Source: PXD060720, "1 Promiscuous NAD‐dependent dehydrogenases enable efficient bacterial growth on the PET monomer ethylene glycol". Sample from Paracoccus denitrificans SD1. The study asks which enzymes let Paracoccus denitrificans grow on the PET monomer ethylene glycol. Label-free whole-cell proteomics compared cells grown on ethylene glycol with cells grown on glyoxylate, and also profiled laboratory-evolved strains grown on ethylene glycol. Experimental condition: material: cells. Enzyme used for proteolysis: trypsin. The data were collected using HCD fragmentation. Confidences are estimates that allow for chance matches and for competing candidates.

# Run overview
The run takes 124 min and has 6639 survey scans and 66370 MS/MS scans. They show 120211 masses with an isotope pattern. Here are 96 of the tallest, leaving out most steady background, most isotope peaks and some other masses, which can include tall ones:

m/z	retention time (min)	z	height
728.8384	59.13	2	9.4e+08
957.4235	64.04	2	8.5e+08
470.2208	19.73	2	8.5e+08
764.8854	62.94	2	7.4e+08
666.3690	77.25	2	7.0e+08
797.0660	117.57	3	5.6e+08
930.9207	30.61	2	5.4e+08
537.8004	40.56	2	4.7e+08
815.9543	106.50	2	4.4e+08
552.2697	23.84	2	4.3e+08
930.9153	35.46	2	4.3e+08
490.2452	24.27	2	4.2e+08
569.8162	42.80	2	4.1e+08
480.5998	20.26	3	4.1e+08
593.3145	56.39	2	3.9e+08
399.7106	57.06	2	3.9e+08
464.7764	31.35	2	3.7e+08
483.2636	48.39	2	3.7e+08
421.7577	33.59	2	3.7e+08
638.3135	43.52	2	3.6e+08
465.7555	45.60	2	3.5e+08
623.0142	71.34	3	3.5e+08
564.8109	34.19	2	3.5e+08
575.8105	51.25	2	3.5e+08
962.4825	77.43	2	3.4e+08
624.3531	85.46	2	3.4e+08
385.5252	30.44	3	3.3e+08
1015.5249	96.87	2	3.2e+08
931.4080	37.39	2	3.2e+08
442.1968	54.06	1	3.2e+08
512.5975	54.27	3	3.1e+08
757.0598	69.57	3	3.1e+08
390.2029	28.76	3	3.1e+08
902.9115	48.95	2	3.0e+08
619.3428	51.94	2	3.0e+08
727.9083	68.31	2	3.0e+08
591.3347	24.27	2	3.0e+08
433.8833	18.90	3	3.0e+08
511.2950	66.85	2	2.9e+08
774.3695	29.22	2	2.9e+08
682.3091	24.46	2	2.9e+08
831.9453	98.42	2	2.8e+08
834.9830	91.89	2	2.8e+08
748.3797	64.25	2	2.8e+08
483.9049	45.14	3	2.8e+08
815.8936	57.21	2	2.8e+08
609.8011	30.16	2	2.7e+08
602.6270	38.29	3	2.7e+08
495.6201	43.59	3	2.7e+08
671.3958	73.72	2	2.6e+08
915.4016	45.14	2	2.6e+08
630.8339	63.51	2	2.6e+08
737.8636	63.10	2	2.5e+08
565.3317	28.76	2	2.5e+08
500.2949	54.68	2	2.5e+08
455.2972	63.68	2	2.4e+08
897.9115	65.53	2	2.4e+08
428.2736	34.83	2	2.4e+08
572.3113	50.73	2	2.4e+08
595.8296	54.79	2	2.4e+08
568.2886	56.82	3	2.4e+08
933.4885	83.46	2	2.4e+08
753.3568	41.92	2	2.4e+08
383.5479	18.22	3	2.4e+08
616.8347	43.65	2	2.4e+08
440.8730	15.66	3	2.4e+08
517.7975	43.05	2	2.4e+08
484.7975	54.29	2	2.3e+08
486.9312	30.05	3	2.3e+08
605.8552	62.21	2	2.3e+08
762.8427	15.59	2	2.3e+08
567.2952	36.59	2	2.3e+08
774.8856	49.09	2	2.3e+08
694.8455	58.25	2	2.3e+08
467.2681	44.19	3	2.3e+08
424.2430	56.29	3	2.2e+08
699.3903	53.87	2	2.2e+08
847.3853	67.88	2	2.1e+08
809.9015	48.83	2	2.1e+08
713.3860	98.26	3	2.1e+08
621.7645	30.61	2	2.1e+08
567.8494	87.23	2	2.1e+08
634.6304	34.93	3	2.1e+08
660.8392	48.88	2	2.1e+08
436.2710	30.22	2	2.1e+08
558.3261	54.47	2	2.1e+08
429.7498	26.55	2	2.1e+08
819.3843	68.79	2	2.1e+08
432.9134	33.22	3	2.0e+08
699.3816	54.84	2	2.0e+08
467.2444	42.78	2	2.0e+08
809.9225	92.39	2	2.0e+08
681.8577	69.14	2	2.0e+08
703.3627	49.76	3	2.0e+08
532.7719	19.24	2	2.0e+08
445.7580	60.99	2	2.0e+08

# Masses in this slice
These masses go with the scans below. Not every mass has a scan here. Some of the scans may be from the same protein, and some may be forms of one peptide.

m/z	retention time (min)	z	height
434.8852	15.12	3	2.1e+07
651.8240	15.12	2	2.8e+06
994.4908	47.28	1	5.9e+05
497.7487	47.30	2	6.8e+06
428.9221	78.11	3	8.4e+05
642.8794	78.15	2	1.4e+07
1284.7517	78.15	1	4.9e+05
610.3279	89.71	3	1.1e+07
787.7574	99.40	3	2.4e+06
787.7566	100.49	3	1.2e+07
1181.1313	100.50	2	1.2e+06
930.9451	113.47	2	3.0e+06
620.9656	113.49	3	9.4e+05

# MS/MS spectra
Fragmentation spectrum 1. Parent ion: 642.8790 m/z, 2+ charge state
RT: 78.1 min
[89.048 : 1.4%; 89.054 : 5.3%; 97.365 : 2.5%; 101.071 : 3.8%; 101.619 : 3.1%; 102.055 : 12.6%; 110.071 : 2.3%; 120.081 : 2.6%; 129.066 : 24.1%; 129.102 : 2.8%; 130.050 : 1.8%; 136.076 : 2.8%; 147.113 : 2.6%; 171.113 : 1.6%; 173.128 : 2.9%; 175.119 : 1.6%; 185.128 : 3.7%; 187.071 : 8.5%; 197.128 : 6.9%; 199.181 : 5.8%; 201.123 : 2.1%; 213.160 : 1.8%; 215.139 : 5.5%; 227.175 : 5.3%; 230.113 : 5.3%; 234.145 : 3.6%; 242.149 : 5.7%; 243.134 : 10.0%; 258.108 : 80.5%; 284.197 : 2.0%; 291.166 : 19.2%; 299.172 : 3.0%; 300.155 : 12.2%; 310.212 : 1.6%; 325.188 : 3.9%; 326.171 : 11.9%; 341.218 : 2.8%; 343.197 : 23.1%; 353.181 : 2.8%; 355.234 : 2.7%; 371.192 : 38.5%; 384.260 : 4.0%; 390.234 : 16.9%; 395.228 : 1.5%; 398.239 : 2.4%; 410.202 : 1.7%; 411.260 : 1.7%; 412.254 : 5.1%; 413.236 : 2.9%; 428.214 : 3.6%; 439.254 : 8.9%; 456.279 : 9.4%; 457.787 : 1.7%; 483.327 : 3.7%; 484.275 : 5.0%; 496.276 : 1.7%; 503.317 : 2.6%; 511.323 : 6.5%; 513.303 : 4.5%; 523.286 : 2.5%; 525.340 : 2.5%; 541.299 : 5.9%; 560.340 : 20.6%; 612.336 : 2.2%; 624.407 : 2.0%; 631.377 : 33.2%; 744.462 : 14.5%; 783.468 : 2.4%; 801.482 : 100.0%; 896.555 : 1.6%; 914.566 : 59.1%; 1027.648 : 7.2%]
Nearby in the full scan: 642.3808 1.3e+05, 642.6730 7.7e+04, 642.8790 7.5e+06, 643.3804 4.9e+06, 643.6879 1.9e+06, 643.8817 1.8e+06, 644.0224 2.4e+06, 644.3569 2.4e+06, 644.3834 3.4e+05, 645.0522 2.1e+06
Assigned peaks:
a2	101.071
imm E	102.055
b2	129.066
y1-H2O	129.102
y1	147.113
internal LG	171.113
internal IA	185.128
internal GE	187.071
internal IL-CO	199.181
internal LV	213.160
internal EI-CO	215.139
internal IL	227.175
a3	230.113
y2	234.145
internal GIA	242.149
internal EI	243.134
b3	258.108
internal ILG	284.197
y3	291.166
internal GIAG	299.172
internal GEI	300.155
internal AGLV	341.218
a4	343.197
b4-H2O	353.181
internal LGIA	355.234
b4	371.192
y4	390.234
internal GEIL	413.236
a5	456.279
y10^2	457.787
b5	484.275
y5	503.317
a6	513.303
b6-H2O	523.286
b6	541.299
y6	560.340
y7	631.377
y8	744.462
y9-H2O	783.468
y9	801.482
y10-H2O	896.555
y10	914.566
y11	1027.648
Top candidate: AGEILGIAGLVGSK, 99%
From: Ribose/galactose/methyl galactoside import ATP-binding protein (Pden_1683, A1B2N6)

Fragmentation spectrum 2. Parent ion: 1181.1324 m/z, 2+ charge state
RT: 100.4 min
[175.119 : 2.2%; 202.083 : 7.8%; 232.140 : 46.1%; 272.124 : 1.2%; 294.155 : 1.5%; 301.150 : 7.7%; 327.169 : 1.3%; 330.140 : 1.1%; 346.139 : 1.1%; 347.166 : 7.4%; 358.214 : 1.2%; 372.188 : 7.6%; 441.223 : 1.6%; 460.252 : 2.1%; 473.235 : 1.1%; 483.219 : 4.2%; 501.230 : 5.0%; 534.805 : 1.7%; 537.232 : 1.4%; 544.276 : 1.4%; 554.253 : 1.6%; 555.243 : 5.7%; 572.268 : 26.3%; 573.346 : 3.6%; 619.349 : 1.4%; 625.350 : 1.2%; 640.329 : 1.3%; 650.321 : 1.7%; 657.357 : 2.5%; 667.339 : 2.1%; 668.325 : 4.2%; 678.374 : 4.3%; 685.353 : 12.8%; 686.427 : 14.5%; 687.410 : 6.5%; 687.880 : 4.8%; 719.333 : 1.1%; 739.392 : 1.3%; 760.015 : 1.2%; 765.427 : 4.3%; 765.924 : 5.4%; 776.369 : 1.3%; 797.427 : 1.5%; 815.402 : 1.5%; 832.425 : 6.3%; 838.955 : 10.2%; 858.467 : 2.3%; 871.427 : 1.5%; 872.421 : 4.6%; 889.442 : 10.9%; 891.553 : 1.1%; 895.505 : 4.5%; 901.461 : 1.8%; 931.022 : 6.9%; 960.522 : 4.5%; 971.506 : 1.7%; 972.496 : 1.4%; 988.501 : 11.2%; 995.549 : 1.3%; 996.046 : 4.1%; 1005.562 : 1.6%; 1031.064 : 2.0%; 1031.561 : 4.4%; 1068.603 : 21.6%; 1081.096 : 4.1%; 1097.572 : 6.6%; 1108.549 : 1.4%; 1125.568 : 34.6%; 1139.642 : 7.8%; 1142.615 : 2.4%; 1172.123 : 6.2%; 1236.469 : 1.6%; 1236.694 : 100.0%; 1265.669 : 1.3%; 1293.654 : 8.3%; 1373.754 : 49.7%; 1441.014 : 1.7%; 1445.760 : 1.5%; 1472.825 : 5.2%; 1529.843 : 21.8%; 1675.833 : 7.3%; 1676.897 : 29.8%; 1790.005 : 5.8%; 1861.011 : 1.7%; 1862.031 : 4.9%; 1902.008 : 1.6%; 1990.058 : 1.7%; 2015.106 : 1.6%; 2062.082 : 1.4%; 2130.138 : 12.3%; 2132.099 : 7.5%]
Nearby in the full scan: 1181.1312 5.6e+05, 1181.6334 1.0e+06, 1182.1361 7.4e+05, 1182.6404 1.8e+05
Assigned peaks:
y1	175.119
b2	202.083
y2	232.140
internal AEA	272.124
internal GVH	294.155
b3	301.150
y3-NH3	330.140
y3	347.166
b4	372.188
internal FGVH	441.223
y4	460.252
a5	473.235
b5-H2O	483.219
b5	501.230
a6	544.276
b6-H2O	554.253
b6-NH3	555.243
b6	572.268
y5	573.346
a7	657.357
b7-H2O	667.339
b7-NH3	668.325
y13-H2O^2	678.374
b7	685.353
y6	686.427
y15^2	765.427
y15^2 M+1	765.924
b8-NH3	815.402
b8	832.425
y16^2	838.955
y8	858.467
b9-H2O	871.427
b9-NH3	872.421
b9	889.442
y17^2	895.505
y18^2	931.022
b10	988.501
y19^2	995.549
y20^2	1031.064
y20^2 M+1	1031.561
y10	1068.603
a11	1097.572
b11-NH3	1108.549
b11	1125.568
y11	1139.642
p-H2O^2	1172.123
y12	1236.694
a13	1265.669
b13	1293.654
y13	1373.754
y14	1472.825
y15	1529.843
b17	1675.833
y16	1676.897
y17	1790.005
y18	1861.011
b19	1902.008
y19	1990.058
b20	2015.106
b21	2130.138
Top candidate: SNVAEAIFGVHPAPIGDILIDGR, 99%
From: Ribose/galactose/methyl galactoside import ATP-binding protein (Pden_1683, A1B2N6)

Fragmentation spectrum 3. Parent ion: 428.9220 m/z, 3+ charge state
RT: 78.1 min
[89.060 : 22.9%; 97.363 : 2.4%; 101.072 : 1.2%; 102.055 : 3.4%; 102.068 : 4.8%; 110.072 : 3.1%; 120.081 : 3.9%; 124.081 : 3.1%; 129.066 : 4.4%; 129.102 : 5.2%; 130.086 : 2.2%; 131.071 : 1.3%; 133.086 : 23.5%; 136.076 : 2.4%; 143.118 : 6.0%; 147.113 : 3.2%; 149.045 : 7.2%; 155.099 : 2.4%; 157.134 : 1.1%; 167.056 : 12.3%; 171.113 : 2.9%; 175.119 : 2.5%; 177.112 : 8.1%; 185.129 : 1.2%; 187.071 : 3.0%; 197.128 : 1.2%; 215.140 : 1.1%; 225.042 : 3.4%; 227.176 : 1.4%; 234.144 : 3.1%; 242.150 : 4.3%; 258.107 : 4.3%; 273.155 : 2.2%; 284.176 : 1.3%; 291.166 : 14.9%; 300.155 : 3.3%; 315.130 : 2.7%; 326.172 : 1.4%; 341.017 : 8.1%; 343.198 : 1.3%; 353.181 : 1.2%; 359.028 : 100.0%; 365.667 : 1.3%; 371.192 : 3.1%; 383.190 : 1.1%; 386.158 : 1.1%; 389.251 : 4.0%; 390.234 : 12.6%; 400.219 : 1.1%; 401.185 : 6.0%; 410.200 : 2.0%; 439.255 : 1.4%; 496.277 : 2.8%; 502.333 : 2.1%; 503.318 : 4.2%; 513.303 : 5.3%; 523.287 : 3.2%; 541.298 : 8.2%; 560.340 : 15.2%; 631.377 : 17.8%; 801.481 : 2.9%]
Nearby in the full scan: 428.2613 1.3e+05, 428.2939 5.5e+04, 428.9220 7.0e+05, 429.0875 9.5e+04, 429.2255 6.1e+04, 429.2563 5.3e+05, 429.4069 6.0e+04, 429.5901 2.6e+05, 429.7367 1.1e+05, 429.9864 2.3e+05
The same neutral mass as scan 1, at another charge and at about the same time. Recurring here: that scan's y1, y2, y3, y4, y5, y6, y7 and y9.
Assigned peaks:
a2	101.072
imm E	102.055
b2	129.066
y1-H2O	129.102
y1-NH3	130.086
y1	147.113
y2	234.144
internal GIA	242.150
b3	258.107
y3-H2O	273.155
y3	291.166
internal GEI	300.155
a4	343.198
b4-H2O	353.181
b4	371.192
y4	390.234
y5	503.318
a6	513.303
b6-H2O	523.287
b6	541.298
y6	560.340
y7	631.377
y9	801.481
Top candidate: AGEILGIAGLVGSK, 99%
From: Ribose/galactose/methyl galactoside import ATP-binding protein (Pden_1683, A1B2N6)

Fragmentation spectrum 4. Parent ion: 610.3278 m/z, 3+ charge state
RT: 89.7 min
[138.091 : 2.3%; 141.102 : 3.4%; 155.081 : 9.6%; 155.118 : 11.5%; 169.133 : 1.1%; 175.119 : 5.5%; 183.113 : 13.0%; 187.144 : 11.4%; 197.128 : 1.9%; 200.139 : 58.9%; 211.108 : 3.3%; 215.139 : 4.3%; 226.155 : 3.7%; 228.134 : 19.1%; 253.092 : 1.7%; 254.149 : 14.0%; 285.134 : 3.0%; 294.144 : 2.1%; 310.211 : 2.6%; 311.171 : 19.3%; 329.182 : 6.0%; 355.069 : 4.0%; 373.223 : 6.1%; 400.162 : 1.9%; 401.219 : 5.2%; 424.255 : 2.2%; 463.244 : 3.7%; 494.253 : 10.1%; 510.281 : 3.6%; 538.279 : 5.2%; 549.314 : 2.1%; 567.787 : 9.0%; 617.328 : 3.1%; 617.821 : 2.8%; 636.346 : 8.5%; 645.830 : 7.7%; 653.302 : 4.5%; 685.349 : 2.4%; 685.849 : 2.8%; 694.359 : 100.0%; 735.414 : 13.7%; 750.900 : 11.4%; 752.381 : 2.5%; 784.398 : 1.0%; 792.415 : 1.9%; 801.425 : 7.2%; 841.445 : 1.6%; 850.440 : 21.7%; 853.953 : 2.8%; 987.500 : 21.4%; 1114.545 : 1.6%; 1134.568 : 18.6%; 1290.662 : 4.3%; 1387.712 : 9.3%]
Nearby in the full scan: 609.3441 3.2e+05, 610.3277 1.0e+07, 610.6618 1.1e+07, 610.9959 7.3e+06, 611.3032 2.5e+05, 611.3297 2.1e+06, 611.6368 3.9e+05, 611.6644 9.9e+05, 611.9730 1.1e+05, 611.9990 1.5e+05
Assigned peaks:
internal PG	155.081
y1	175.119
internal LT-CO	187.144
internal LT-H2O	197.128
a2	200.139
b2-NH3	211.108
internal LT	215.139
b2	228.134
internal HD	253.092
internal PGV	254.149
internal FH	285.134
b3-H2O	311.171
b3	329.182
internal FHD	400.162
internal PGVF	401.219
b4-H2O	424.255
y8^2	494.253
internal PGVFH	538.279
y4	549.314
y9^2	567.787
y5	636.346
y11^2	645.830
internal PGVFHD	653.302
y12-H2O^2	685.349
y12-NH3^2	685.849
y12^2	694.359
y6	735.414
y13^2	750.900
y14-H2O^2	792.415
y14^2	801.425
y7	850.440
y8	987.500
y9	1134.568
y11	1290.662
y12	1387.712
Top candidate: NLTLPGVFHDVSFQVR, 99%
From: Ribose/galactose/methyl galactoside import ATP-binding protein (Pden_1683, A1B2N6)

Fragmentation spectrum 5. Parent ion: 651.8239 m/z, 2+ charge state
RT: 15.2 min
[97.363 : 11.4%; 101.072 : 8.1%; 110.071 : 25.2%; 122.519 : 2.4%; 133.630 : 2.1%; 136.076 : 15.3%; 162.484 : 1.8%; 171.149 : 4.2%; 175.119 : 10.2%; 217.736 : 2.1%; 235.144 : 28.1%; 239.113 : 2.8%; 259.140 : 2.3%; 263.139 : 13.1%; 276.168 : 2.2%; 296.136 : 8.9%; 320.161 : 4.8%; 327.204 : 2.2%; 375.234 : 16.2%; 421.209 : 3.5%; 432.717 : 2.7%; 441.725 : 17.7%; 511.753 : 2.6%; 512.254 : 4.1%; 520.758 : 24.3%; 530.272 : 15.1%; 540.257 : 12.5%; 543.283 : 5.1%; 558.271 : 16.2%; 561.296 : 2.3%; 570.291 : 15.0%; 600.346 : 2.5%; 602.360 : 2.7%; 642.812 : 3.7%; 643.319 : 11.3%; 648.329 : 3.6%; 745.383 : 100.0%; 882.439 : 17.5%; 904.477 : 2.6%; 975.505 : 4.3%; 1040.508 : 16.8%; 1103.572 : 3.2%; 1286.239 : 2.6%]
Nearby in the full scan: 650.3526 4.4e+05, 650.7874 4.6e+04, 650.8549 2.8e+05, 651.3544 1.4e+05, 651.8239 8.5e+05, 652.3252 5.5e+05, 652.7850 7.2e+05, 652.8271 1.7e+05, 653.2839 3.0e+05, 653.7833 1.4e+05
Assigned peaks:
imm H	110.071
imm Y	136.076
y1	175.119
a2	235.144
internal TH	239.113
y2-NH3	259.140
b2	263.139
y2	276.168
internal GTH	296.136
b3	320.161
y3	375.234
b4	421.209
y8-H2O^2	432.717
y8^2	441.725
y10-H2O^2	511.753
y10-NH3^2	512.254
y10^2	520.758
a5	530.272
b5-H2O	540.257
y5-H2O	543.283
b5	558.271
y5	561.296
y11^2	570.291
p-H2O^2	642.812
p-NH3^2	643.319
y6	648.329
y7	745.383
y8	882.439
y10	1040.508
Top candidate: YVGTHPSADVTR, 99%
From: Ribose/galactose/methyl galactoside import ATP-binding protein (Pden_1683, A1B2N6)

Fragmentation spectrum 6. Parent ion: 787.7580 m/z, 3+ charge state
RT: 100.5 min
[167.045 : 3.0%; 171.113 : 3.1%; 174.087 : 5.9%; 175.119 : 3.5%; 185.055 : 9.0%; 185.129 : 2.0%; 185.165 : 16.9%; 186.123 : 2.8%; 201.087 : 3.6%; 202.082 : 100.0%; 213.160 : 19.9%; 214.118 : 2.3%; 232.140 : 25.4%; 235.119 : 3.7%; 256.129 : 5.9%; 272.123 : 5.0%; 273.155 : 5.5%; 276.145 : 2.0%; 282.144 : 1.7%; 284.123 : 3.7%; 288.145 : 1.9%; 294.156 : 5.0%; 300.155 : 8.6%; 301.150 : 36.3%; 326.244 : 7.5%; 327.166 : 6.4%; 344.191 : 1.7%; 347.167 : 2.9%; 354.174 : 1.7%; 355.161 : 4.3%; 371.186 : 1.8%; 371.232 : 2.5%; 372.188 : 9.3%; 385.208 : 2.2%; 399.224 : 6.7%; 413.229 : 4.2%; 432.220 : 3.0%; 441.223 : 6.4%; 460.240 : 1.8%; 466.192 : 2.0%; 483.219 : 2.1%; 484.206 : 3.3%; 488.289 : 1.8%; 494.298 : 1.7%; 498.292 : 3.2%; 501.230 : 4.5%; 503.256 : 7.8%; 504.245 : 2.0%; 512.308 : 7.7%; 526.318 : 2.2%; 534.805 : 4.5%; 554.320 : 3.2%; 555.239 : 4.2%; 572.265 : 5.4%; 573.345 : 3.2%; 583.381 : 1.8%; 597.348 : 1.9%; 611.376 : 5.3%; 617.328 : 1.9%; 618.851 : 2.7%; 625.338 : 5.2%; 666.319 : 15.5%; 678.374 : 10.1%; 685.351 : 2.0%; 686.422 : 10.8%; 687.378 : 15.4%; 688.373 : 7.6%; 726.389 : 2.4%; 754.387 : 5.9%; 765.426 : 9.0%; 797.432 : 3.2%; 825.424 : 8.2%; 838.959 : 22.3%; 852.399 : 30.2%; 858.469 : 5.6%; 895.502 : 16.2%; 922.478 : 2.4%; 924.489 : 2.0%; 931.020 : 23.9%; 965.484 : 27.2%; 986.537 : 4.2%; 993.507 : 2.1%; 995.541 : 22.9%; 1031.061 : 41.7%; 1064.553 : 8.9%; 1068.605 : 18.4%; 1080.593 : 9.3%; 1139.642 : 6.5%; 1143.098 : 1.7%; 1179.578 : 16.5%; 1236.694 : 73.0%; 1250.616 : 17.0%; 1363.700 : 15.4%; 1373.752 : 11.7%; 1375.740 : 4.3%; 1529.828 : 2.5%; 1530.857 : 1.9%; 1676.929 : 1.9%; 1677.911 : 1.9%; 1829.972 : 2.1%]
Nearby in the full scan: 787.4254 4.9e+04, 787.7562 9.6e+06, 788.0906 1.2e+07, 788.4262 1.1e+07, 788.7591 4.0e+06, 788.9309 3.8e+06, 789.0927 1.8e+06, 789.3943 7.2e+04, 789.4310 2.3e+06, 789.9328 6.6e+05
The same neutral mass as scan 2, in a different charge state and at about the same time. The peaks in common include that scan's y12, y13, y15^2, y16^2, y17^2, y18^2, y19^2 and y20^2.
Assigned peaks:
internal VA	171.113
y3^2	174.087
y1	175.119
b2-NH3	185.055
internal AI	185.129
internal NV-CO	186.123
internal AE	201.087
b2	202.082
internal NV	214.118
y2	232.140
internal HP	235.119
internal AEA	272.123
a3	273.155
internal VAE-H2O	282.144
b3-NH3	284.123
internal GVH	294.156
internal VAE	300.155
b3	301.150
a4	344.191
y3	347.167
b4-H2O	354.174
b4-NH3	355.161
b4	372.188
internal AEAI	385.208
internal IGDI	399.224
internal FGVH	441.223
b5-H2O	483.219
b5-NH3	484.206
b5	501.230
y10^2	534.805
b6-NH3	555.239
b6	572.265
y12^2	618.851
y13-H2O^2	678.374
b7	685.351
y6	686.422
y13^2	687.378
y15^2	765.426
y16^2	838.959
y8	858.469
y17^2	895.502
y18^2	931.020
y19-H2O^2	986.537
y19^2	995.541
y20^2	1031.061
y10	1068.605
y21^2	1080.593
y11	1139.642
y12	1236.694
y13	1373.752
Top candidate: SNVAEAIFGVHPAPIGDILIDGR, 99%
From: Ribose/galactose/methyl galactoside import ATP-binding protein (Pden_1683, A1B2N6)
Probably mixed in: LVLADVLWYAQER/2 at m/z 788.43, with b2 213.160, b3 326.244, y3 432.220, y4 503.256, b5 512.308, b6 611.376, y5 666.319, y6 852.399, y7 965.484, y8 1064.553, y9 1179.578, y10 1250.616, y11 1363.700

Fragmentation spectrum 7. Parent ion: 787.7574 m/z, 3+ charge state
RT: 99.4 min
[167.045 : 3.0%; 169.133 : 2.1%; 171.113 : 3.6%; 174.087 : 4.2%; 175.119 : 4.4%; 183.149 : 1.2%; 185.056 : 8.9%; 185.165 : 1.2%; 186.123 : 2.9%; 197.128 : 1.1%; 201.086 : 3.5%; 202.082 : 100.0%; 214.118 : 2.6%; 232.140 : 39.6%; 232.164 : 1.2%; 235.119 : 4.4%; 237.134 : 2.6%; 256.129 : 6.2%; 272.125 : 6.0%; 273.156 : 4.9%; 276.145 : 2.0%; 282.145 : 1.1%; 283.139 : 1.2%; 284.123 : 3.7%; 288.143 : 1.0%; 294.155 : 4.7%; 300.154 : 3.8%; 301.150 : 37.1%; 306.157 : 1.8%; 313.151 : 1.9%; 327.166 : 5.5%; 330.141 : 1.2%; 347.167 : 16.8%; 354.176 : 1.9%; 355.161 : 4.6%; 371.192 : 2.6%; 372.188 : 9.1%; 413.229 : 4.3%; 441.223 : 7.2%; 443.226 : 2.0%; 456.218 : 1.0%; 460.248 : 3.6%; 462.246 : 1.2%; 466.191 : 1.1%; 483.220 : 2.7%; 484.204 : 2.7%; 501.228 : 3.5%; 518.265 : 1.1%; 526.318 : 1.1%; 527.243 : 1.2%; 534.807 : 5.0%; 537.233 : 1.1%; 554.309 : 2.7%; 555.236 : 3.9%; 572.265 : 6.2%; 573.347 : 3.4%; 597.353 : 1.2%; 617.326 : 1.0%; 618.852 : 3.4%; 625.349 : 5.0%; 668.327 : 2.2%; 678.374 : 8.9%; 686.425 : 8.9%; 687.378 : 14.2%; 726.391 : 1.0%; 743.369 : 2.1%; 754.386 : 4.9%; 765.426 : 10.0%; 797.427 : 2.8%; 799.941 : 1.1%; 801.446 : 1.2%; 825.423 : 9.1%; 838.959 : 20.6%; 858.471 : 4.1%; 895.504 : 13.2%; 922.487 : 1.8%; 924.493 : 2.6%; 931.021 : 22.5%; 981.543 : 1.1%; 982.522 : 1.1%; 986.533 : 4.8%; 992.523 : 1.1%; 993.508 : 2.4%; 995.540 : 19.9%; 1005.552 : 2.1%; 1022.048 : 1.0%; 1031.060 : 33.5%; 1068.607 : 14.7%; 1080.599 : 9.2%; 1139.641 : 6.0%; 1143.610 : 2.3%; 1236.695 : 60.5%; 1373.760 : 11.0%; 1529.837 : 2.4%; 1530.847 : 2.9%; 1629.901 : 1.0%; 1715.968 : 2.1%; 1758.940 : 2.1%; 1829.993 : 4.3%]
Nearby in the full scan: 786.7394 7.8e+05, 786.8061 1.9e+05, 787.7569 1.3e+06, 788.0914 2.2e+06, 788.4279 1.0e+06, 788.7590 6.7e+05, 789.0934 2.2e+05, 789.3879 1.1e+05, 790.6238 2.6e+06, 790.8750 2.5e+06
The same neutral mass as scan 2, at another charge. Recurring here: scan 2's y13, y15, y15^2, y16^2, y17^2, y18^2, y19^2 and y20^2.
Assigned peaks:
internal VA	171.113
y3^2	174.087
y1	175.119
b2-NH3	185.056
internal NV-CO	186.123
internal AE	201.086
b2	202.082
internal NV	214.118
y2	232.140
internal HP	235.119
internal VH	237.134
internal AEA	272.125
a3	273.156
internal VAE-H2O	282.145
b3-H2O	283.139
b3-NH3	284.123
internal GVH	294.155
internal VAE	300.154
b3	301.150
internal HPA	306.157
y3-NH3	330.141
y3	347.167
b4-H2O	354.176
b4-NH3	355.161
internal VAEA	371.192
b4	372.188
internal FGVH	441.223
y4-NH3	443.226
y4	460.248
b5-H2O	483.220
b5-NH3	484.204
b5	501.228
y10^2	534.807
b6-NH3	555.236
b6	572.265
y12^2	618.852
b7-NH3	668.327
y13-H2O^2	678.374
y6	686.425
y13^2	687.378
y15^2	765.426
y7	801.446
y16^2	838.959
y8	858.471
y17^2	895.504
y18^2	931.021
y19-H2O^2	986.533
y19^2	995.540
y20-H2O^2	1022.048
y20^2	1031.060
y10	1068.607
y21^2	1080.599
y11	1139.641
y12	1236.695
y13	1373.760
y15	1529.837
y15 M+1	1530.847
Top candidate: SNVAEAIFGVHPAPIGDILIDGR, 99%
From: Ribose/galactose/methyl galactoside import ATP-binding protein (Pden_1683, A1B2N6)

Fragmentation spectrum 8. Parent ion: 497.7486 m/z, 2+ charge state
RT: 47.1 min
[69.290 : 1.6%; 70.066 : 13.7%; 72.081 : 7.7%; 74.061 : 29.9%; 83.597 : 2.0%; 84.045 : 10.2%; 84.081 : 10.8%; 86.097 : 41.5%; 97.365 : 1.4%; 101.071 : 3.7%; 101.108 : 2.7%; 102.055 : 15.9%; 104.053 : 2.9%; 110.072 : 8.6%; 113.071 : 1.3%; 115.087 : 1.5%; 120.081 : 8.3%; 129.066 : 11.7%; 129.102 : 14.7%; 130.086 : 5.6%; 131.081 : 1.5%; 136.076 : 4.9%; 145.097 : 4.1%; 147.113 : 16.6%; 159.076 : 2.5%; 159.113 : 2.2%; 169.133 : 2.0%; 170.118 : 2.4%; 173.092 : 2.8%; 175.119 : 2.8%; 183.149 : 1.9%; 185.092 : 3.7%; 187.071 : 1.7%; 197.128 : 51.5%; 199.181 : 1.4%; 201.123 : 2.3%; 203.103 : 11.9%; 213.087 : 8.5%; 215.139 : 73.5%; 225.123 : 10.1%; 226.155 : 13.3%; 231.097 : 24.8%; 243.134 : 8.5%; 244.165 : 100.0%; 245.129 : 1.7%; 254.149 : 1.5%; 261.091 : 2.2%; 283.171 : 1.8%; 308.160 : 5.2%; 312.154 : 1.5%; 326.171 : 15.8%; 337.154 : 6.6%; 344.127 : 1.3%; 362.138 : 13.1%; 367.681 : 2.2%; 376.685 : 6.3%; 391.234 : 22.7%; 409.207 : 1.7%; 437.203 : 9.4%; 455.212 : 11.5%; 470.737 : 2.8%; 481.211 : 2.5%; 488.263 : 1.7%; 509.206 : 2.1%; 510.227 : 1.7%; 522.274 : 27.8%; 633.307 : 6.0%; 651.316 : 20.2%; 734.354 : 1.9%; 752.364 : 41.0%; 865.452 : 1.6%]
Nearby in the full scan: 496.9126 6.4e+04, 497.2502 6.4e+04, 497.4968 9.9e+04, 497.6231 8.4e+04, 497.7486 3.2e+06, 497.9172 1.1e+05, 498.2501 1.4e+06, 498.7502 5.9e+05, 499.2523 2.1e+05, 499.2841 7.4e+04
Assigned peaks:
imm P	70.066
imm T	74.061
imm E-H2O	84.045
imm K-NH3	84.081
imm L/I	86.097
imm K	101.108
a1	102.055
imm M	104.053
imm F	120.081
y1-H2O	129.102
y1-NH3	130.086
y1	147.113
internal TE-CO	203.103
internal TE-H2O	213.087
a2	215.139
b2-H2O	225.123
y2-H2O	226.155
internal TE	231.097
b2	243.134
y2	244.165
internal FP	245.129
internal EM	261.091
b3-H2O	326.171
internal TEM-H2O	344.127
internal TEM	362.138
y6-H2O^2	367.681
y6^2	376.685
y3	391.234
b4-H2O	455.212
internal TEMF	509.206
y4	522.274
y5-H2O	633.307
y5	651.316
y6-H2O	734.354
y6	752.364
y7	865.452
Top candidate: EITEMFPK, 99%
From: Ribose/galactose/methyl galactoside import ATP-binding protein (Pden_1683, A1B2N6)

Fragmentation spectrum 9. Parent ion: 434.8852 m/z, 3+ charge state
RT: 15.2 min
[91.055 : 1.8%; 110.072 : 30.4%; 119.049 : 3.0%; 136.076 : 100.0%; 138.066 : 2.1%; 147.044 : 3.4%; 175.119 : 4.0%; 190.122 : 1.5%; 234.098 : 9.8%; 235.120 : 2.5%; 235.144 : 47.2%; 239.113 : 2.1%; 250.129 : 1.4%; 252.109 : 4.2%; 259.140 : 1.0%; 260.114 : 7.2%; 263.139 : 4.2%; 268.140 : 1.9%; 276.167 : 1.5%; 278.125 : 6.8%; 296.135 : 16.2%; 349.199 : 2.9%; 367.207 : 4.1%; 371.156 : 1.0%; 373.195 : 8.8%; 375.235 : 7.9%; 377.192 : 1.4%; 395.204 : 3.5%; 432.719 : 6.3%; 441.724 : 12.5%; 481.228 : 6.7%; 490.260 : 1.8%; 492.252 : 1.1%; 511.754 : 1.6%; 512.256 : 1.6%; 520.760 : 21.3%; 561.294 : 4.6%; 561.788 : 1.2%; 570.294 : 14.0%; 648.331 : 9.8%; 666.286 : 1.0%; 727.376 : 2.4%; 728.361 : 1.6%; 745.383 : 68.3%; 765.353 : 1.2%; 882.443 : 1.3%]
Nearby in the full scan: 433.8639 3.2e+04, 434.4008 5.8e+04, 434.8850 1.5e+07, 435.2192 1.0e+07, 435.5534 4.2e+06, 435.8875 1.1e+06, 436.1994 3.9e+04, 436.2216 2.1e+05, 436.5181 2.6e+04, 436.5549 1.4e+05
The same neutral mass as scan 5, at another charge and at about the same time. Shared peaks include that scan's y3, y5, y6, y7, y8, y8^2, y10^2 and y11^2.
Assigned peaks:
imm H	110.072
imm Y	136.076
y1	175.119
internal HP	235.120
a2	235.144
internal TH	239.113
y2-NH3	259.140
b2	263.139
y2	276.167
internal GTH-H2O	278.125
internal GTH	296.135
internal PSAD	371.156
y7^2	373.195
y3	375.235
internal VGTH	395.204
y8-H2O^2	432.719
y8^2	441.724
y4	490.260
y9^2	492.252
y10-H2O^2	511.754
y10-H2O^2 M+1	512.256
y10^2	520.760
y5	561.294
y11^2	570.294
y6	648.331
y7-H2O	727.376
y7-NH3	728.361
y7	745.383
y8	882.443
Top candidate: YVGTHPSADVTR, 99%
From: Ribose/galactose/methyl galactoside import ATP-binding protein (Pden_1683, A1B2N6)

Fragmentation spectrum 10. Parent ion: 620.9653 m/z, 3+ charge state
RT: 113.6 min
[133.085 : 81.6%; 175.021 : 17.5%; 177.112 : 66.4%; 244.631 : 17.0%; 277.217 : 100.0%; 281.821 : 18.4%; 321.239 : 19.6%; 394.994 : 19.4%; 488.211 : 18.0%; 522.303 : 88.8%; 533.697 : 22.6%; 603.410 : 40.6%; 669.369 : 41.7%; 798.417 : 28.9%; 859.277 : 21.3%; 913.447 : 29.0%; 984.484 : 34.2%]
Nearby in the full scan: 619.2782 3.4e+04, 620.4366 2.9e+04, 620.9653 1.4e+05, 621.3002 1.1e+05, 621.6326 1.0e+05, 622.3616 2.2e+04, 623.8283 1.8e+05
Assigned peaks:
b4	488.211
y4	522.303
y5	669.369
y6	798.417
y7	913.447
y8	984.484
Top candidate: MNELFEIADEFTVFR, 90%
From: Ribose/galactose/methyl galactoside import ATP-binding protein (Pden_1683, A1B2N6)

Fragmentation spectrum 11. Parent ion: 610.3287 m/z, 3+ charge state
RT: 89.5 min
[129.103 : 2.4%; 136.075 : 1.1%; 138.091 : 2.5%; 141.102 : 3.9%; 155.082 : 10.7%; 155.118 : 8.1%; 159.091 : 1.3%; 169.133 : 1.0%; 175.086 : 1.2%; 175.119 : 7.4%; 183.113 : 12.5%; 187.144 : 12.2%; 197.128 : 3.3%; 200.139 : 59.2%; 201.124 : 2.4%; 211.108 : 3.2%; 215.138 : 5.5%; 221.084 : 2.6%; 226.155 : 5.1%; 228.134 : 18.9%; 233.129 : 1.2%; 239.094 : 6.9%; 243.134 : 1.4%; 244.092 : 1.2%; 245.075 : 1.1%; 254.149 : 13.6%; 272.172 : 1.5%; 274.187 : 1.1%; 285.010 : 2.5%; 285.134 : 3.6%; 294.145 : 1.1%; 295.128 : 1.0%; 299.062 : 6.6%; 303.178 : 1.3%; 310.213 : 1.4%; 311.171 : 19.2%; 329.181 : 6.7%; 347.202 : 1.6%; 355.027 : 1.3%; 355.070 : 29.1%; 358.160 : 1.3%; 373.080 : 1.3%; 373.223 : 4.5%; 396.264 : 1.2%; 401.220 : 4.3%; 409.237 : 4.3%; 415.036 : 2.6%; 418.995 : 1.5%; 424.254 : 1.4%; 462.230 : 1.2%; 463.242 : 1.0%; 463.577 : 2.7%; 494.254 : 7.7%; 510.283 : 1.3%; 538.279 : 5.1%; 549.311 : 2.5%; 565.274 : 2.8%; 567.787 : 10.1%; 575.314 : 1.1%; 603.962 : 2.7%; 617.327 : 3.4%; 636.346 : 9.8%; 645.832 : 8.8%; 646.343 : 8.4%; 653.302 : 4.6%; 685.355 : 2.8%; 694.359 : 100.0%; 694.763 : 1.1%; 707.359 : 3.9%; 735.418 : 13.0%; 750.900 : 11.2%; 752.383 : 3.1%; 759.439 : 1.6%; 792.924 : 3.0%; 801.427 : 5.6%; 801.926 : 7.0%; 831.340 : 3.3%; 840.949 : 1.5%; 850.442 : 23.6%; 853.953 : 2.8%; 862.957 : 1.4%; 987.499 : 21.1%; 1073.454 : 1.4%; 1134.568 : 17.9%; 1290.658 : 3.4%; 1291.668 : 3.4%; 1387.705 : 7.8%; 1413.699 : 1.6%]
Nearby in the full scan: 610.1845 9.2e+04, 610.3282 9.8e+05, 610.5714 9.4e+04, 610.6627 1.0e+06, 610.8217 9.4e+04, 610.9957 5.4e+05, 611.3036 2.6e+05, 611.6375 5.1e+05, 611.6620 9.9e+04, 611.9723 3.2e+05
The same precursor as scan 4 and at about the same time. Shared peaks include scan 4's y9, y9^2, y11, y11^2, y12, y12^2, y13^2 and y14^2.
Assigned peaks:
internal PG	155.082
y1	175.119
internal LT-CO	187.144
internal LT-H2O	197.128
a2	200.139
b2-NH3	211.108
internal LT	215.138
b2	228.134
internal PGV	254.149
y2	274.187
internal FH	285.134
b3-H2O	311.171
b3	329.181
internal PGVF	401.220
b4-H2O	424.254
y8^2	494.254
internal PGVFH	538.279
y4	549.311
y9^2	567.787
y10^2	617.327
y5	636.346
y11^2	645.832
internal PGVFHD	653.302
y12-H2O^2	685.355
y12^2	694.359
y6	735.418
y13^2	750.900
y14^2	801.427
y14^2 M+1	801.926
y7	850.442
y8	987.499
y9	1134.568
y11	1290.658
y11 M+1	1291.668
y12	1387.705
Top candidate: NLTLPGVFHDVSFQVR, 99%
From: Ribose/galactose/methyl galactoside import ATP-binding protein (Pden_1683, A1B2N6)

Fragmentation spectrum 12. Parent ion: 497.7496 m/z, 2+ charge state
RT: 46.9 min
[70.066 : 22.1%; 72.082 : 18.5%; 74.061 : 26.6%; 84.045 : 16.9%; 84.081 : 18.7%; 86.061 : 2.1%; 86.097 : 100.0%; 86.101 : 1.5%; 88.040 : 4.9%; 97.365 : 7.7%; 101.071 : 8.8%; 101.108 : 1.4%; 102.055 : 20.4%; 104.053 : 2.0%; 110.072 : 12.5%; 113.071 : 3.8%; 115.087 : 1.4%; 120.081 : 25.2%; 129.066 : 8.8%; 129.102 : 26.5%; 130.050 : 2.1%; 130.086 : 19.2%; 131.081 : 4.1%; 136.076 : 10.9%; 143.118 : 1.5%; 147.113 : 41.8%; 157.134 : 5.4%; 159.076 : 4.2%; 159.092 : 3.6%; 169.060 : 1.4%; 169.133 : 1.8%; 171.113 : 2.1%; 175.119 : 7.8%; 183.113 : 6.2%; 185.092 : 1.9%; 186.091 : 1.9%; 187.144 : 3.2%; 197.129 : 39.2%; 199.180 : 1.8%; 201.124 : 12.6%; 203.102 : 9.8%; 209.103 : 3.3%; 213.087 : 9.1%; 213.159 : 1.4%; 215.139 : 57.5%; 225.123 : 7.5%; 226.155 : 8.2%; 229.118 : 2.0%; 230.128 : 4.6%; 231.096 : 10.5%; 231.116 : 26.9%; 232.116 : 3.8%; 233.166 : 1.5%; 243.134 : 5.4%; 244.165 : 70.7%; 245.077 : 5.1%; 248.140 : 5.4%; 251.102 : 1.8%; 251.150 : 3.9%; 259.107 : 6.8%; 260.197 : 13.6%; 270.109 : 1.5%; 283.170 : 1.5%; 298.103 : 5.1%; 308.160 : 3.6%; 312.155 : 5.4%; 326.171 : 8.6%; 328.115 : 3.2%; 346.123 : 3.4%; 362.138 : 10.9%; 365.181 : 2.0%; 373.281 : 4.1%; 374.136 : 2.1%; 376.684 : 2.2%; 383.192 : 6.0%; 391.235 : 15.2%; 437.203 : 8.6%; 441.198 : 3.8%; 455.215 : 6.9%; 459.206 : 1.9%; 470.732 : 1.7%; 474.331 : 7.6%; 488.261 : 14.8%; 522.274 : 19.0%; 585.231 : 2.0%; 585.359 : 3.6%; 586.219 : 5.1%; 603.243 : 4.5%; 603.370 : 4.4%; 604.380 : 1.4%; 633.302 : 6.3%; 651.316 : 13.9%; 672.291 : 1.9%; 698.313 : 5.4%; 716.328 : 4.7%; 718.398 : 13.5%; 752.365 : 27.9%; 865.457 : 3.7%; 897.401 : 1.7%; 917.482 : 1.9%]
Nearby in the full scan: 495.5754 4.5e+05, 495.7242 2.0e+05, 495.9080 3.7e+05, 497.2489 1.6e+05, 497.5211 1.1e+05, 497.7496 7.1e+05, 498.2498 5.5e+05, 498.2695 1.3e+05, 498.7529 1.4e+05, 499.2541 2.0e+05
The same precursor as scan 8 and at about the same time. The peaks in common include that scan's b2, y1, y2, y3, y4, y5, y6 and y6^2.
Assigned peaks:
imm P	70.066
imm T	74.061
imm E-H2O	84.045
imm K-NH3	84.081
imm L/I	86.097
imm K	101.108
a1	102.055
imm M	104.053
imm F	120.081
y1-H2O	129.102
y1-NH3	130.086
y1	147.113
internal TE-CO	203.102
internal TE-H2O	213.087
a2	215.139
b2-H2O	225.123
y2-H2O	226.155
internal TE	231.096
b2	243.134
y2	244.165
b3-H2O	326.171
internal TEM	362.138
y6^2	376.684
y3	391.235
b4-H2O	455.215
y4	522.274
y5-H2O	633.302
y5	651.316
y6	752.365
Top candidate: EITEMFPK, 99%
From: Ribose/galactose/methyl galactoside import ATP-binding protein (Pden_1683, A1B2N6)

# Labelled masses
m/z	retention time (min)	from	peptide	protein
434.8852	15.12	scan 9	YVGTHPSADVTR	Ribose/galactose/methyl galactoside import ATP-binding protein (A1B2N6)
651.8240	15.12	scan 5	YVGTHPSADVTR	Ribose/galactose/methyl galactoside import ATP-binding protein (A1B2N6)
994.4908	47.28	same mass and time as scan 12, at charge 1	EITEMFPK	Ribose/galactose/methyl galactoside import ATP-binding protein (A1B2N6)
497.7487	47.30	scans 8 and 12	EITEMFPK	Ribose/galactose/methyl galactoside import ATP-binding protein (A1B2N6)
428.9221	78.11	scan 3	AGEILGIAGLVGSK	Ribose/galactose/methyl galactoside import ATP-binding protein (A1B2N6)
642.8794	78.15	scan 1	AGEILGIAGLVGSK	Ribose/galactose/methyl galactoside import ATP-binding protein (A1B2N6)
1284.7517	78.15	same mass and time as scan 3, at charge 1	AGEILGIAGLVGSK	Ribose/galactose/methyl galactoside import ATP-binding protein (A1B2N6)
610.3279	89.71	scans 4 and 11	NLTLPGVFHDVSFQVR	Ribose/galactose/methyl galactoside import ATP-binding protein (A1B2N6)
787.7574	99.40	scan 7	SNVAEAIFGVHPAPIGDILIDGR	Ribose/galactose/methyl galactoside import ATP-binding protein (A1B2N6)
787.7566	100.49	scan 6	SNVAEAIFGVHPAPIGDILIDGR	Ribose/galactose/methyl galactoside import ATP-binding protein (A1B2N6)
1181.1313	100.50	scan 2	SNVAEAIFGVHPAPIGDILIDGR	Ribose/galactose/methyl galactoside import ATP-binding protein (A1B2N6)
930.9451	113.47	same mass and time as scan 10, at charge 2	MNELFEIADEFTVFR	Ribose/galactose/methyl galactoside import ATP-binding protein (A1B2N6)
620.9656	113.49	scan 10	MNELFEIADEFTVFR	Ribose/galactose/methyl galactoside import ATP-binding protein (A1B2N6)

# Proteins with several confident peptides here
- Scans 1, 2, 3, 4, 5, 6, 7, 8, 9, 10, 11 and 12: 6 peptides of Ribose/galactose/methyl galactoside import ATP-binding protein (Pden_1683, A1B2N6). These scans cover residues 210-224, 228-239, 250-257, 271-300 and 302-324 of its 503 residues.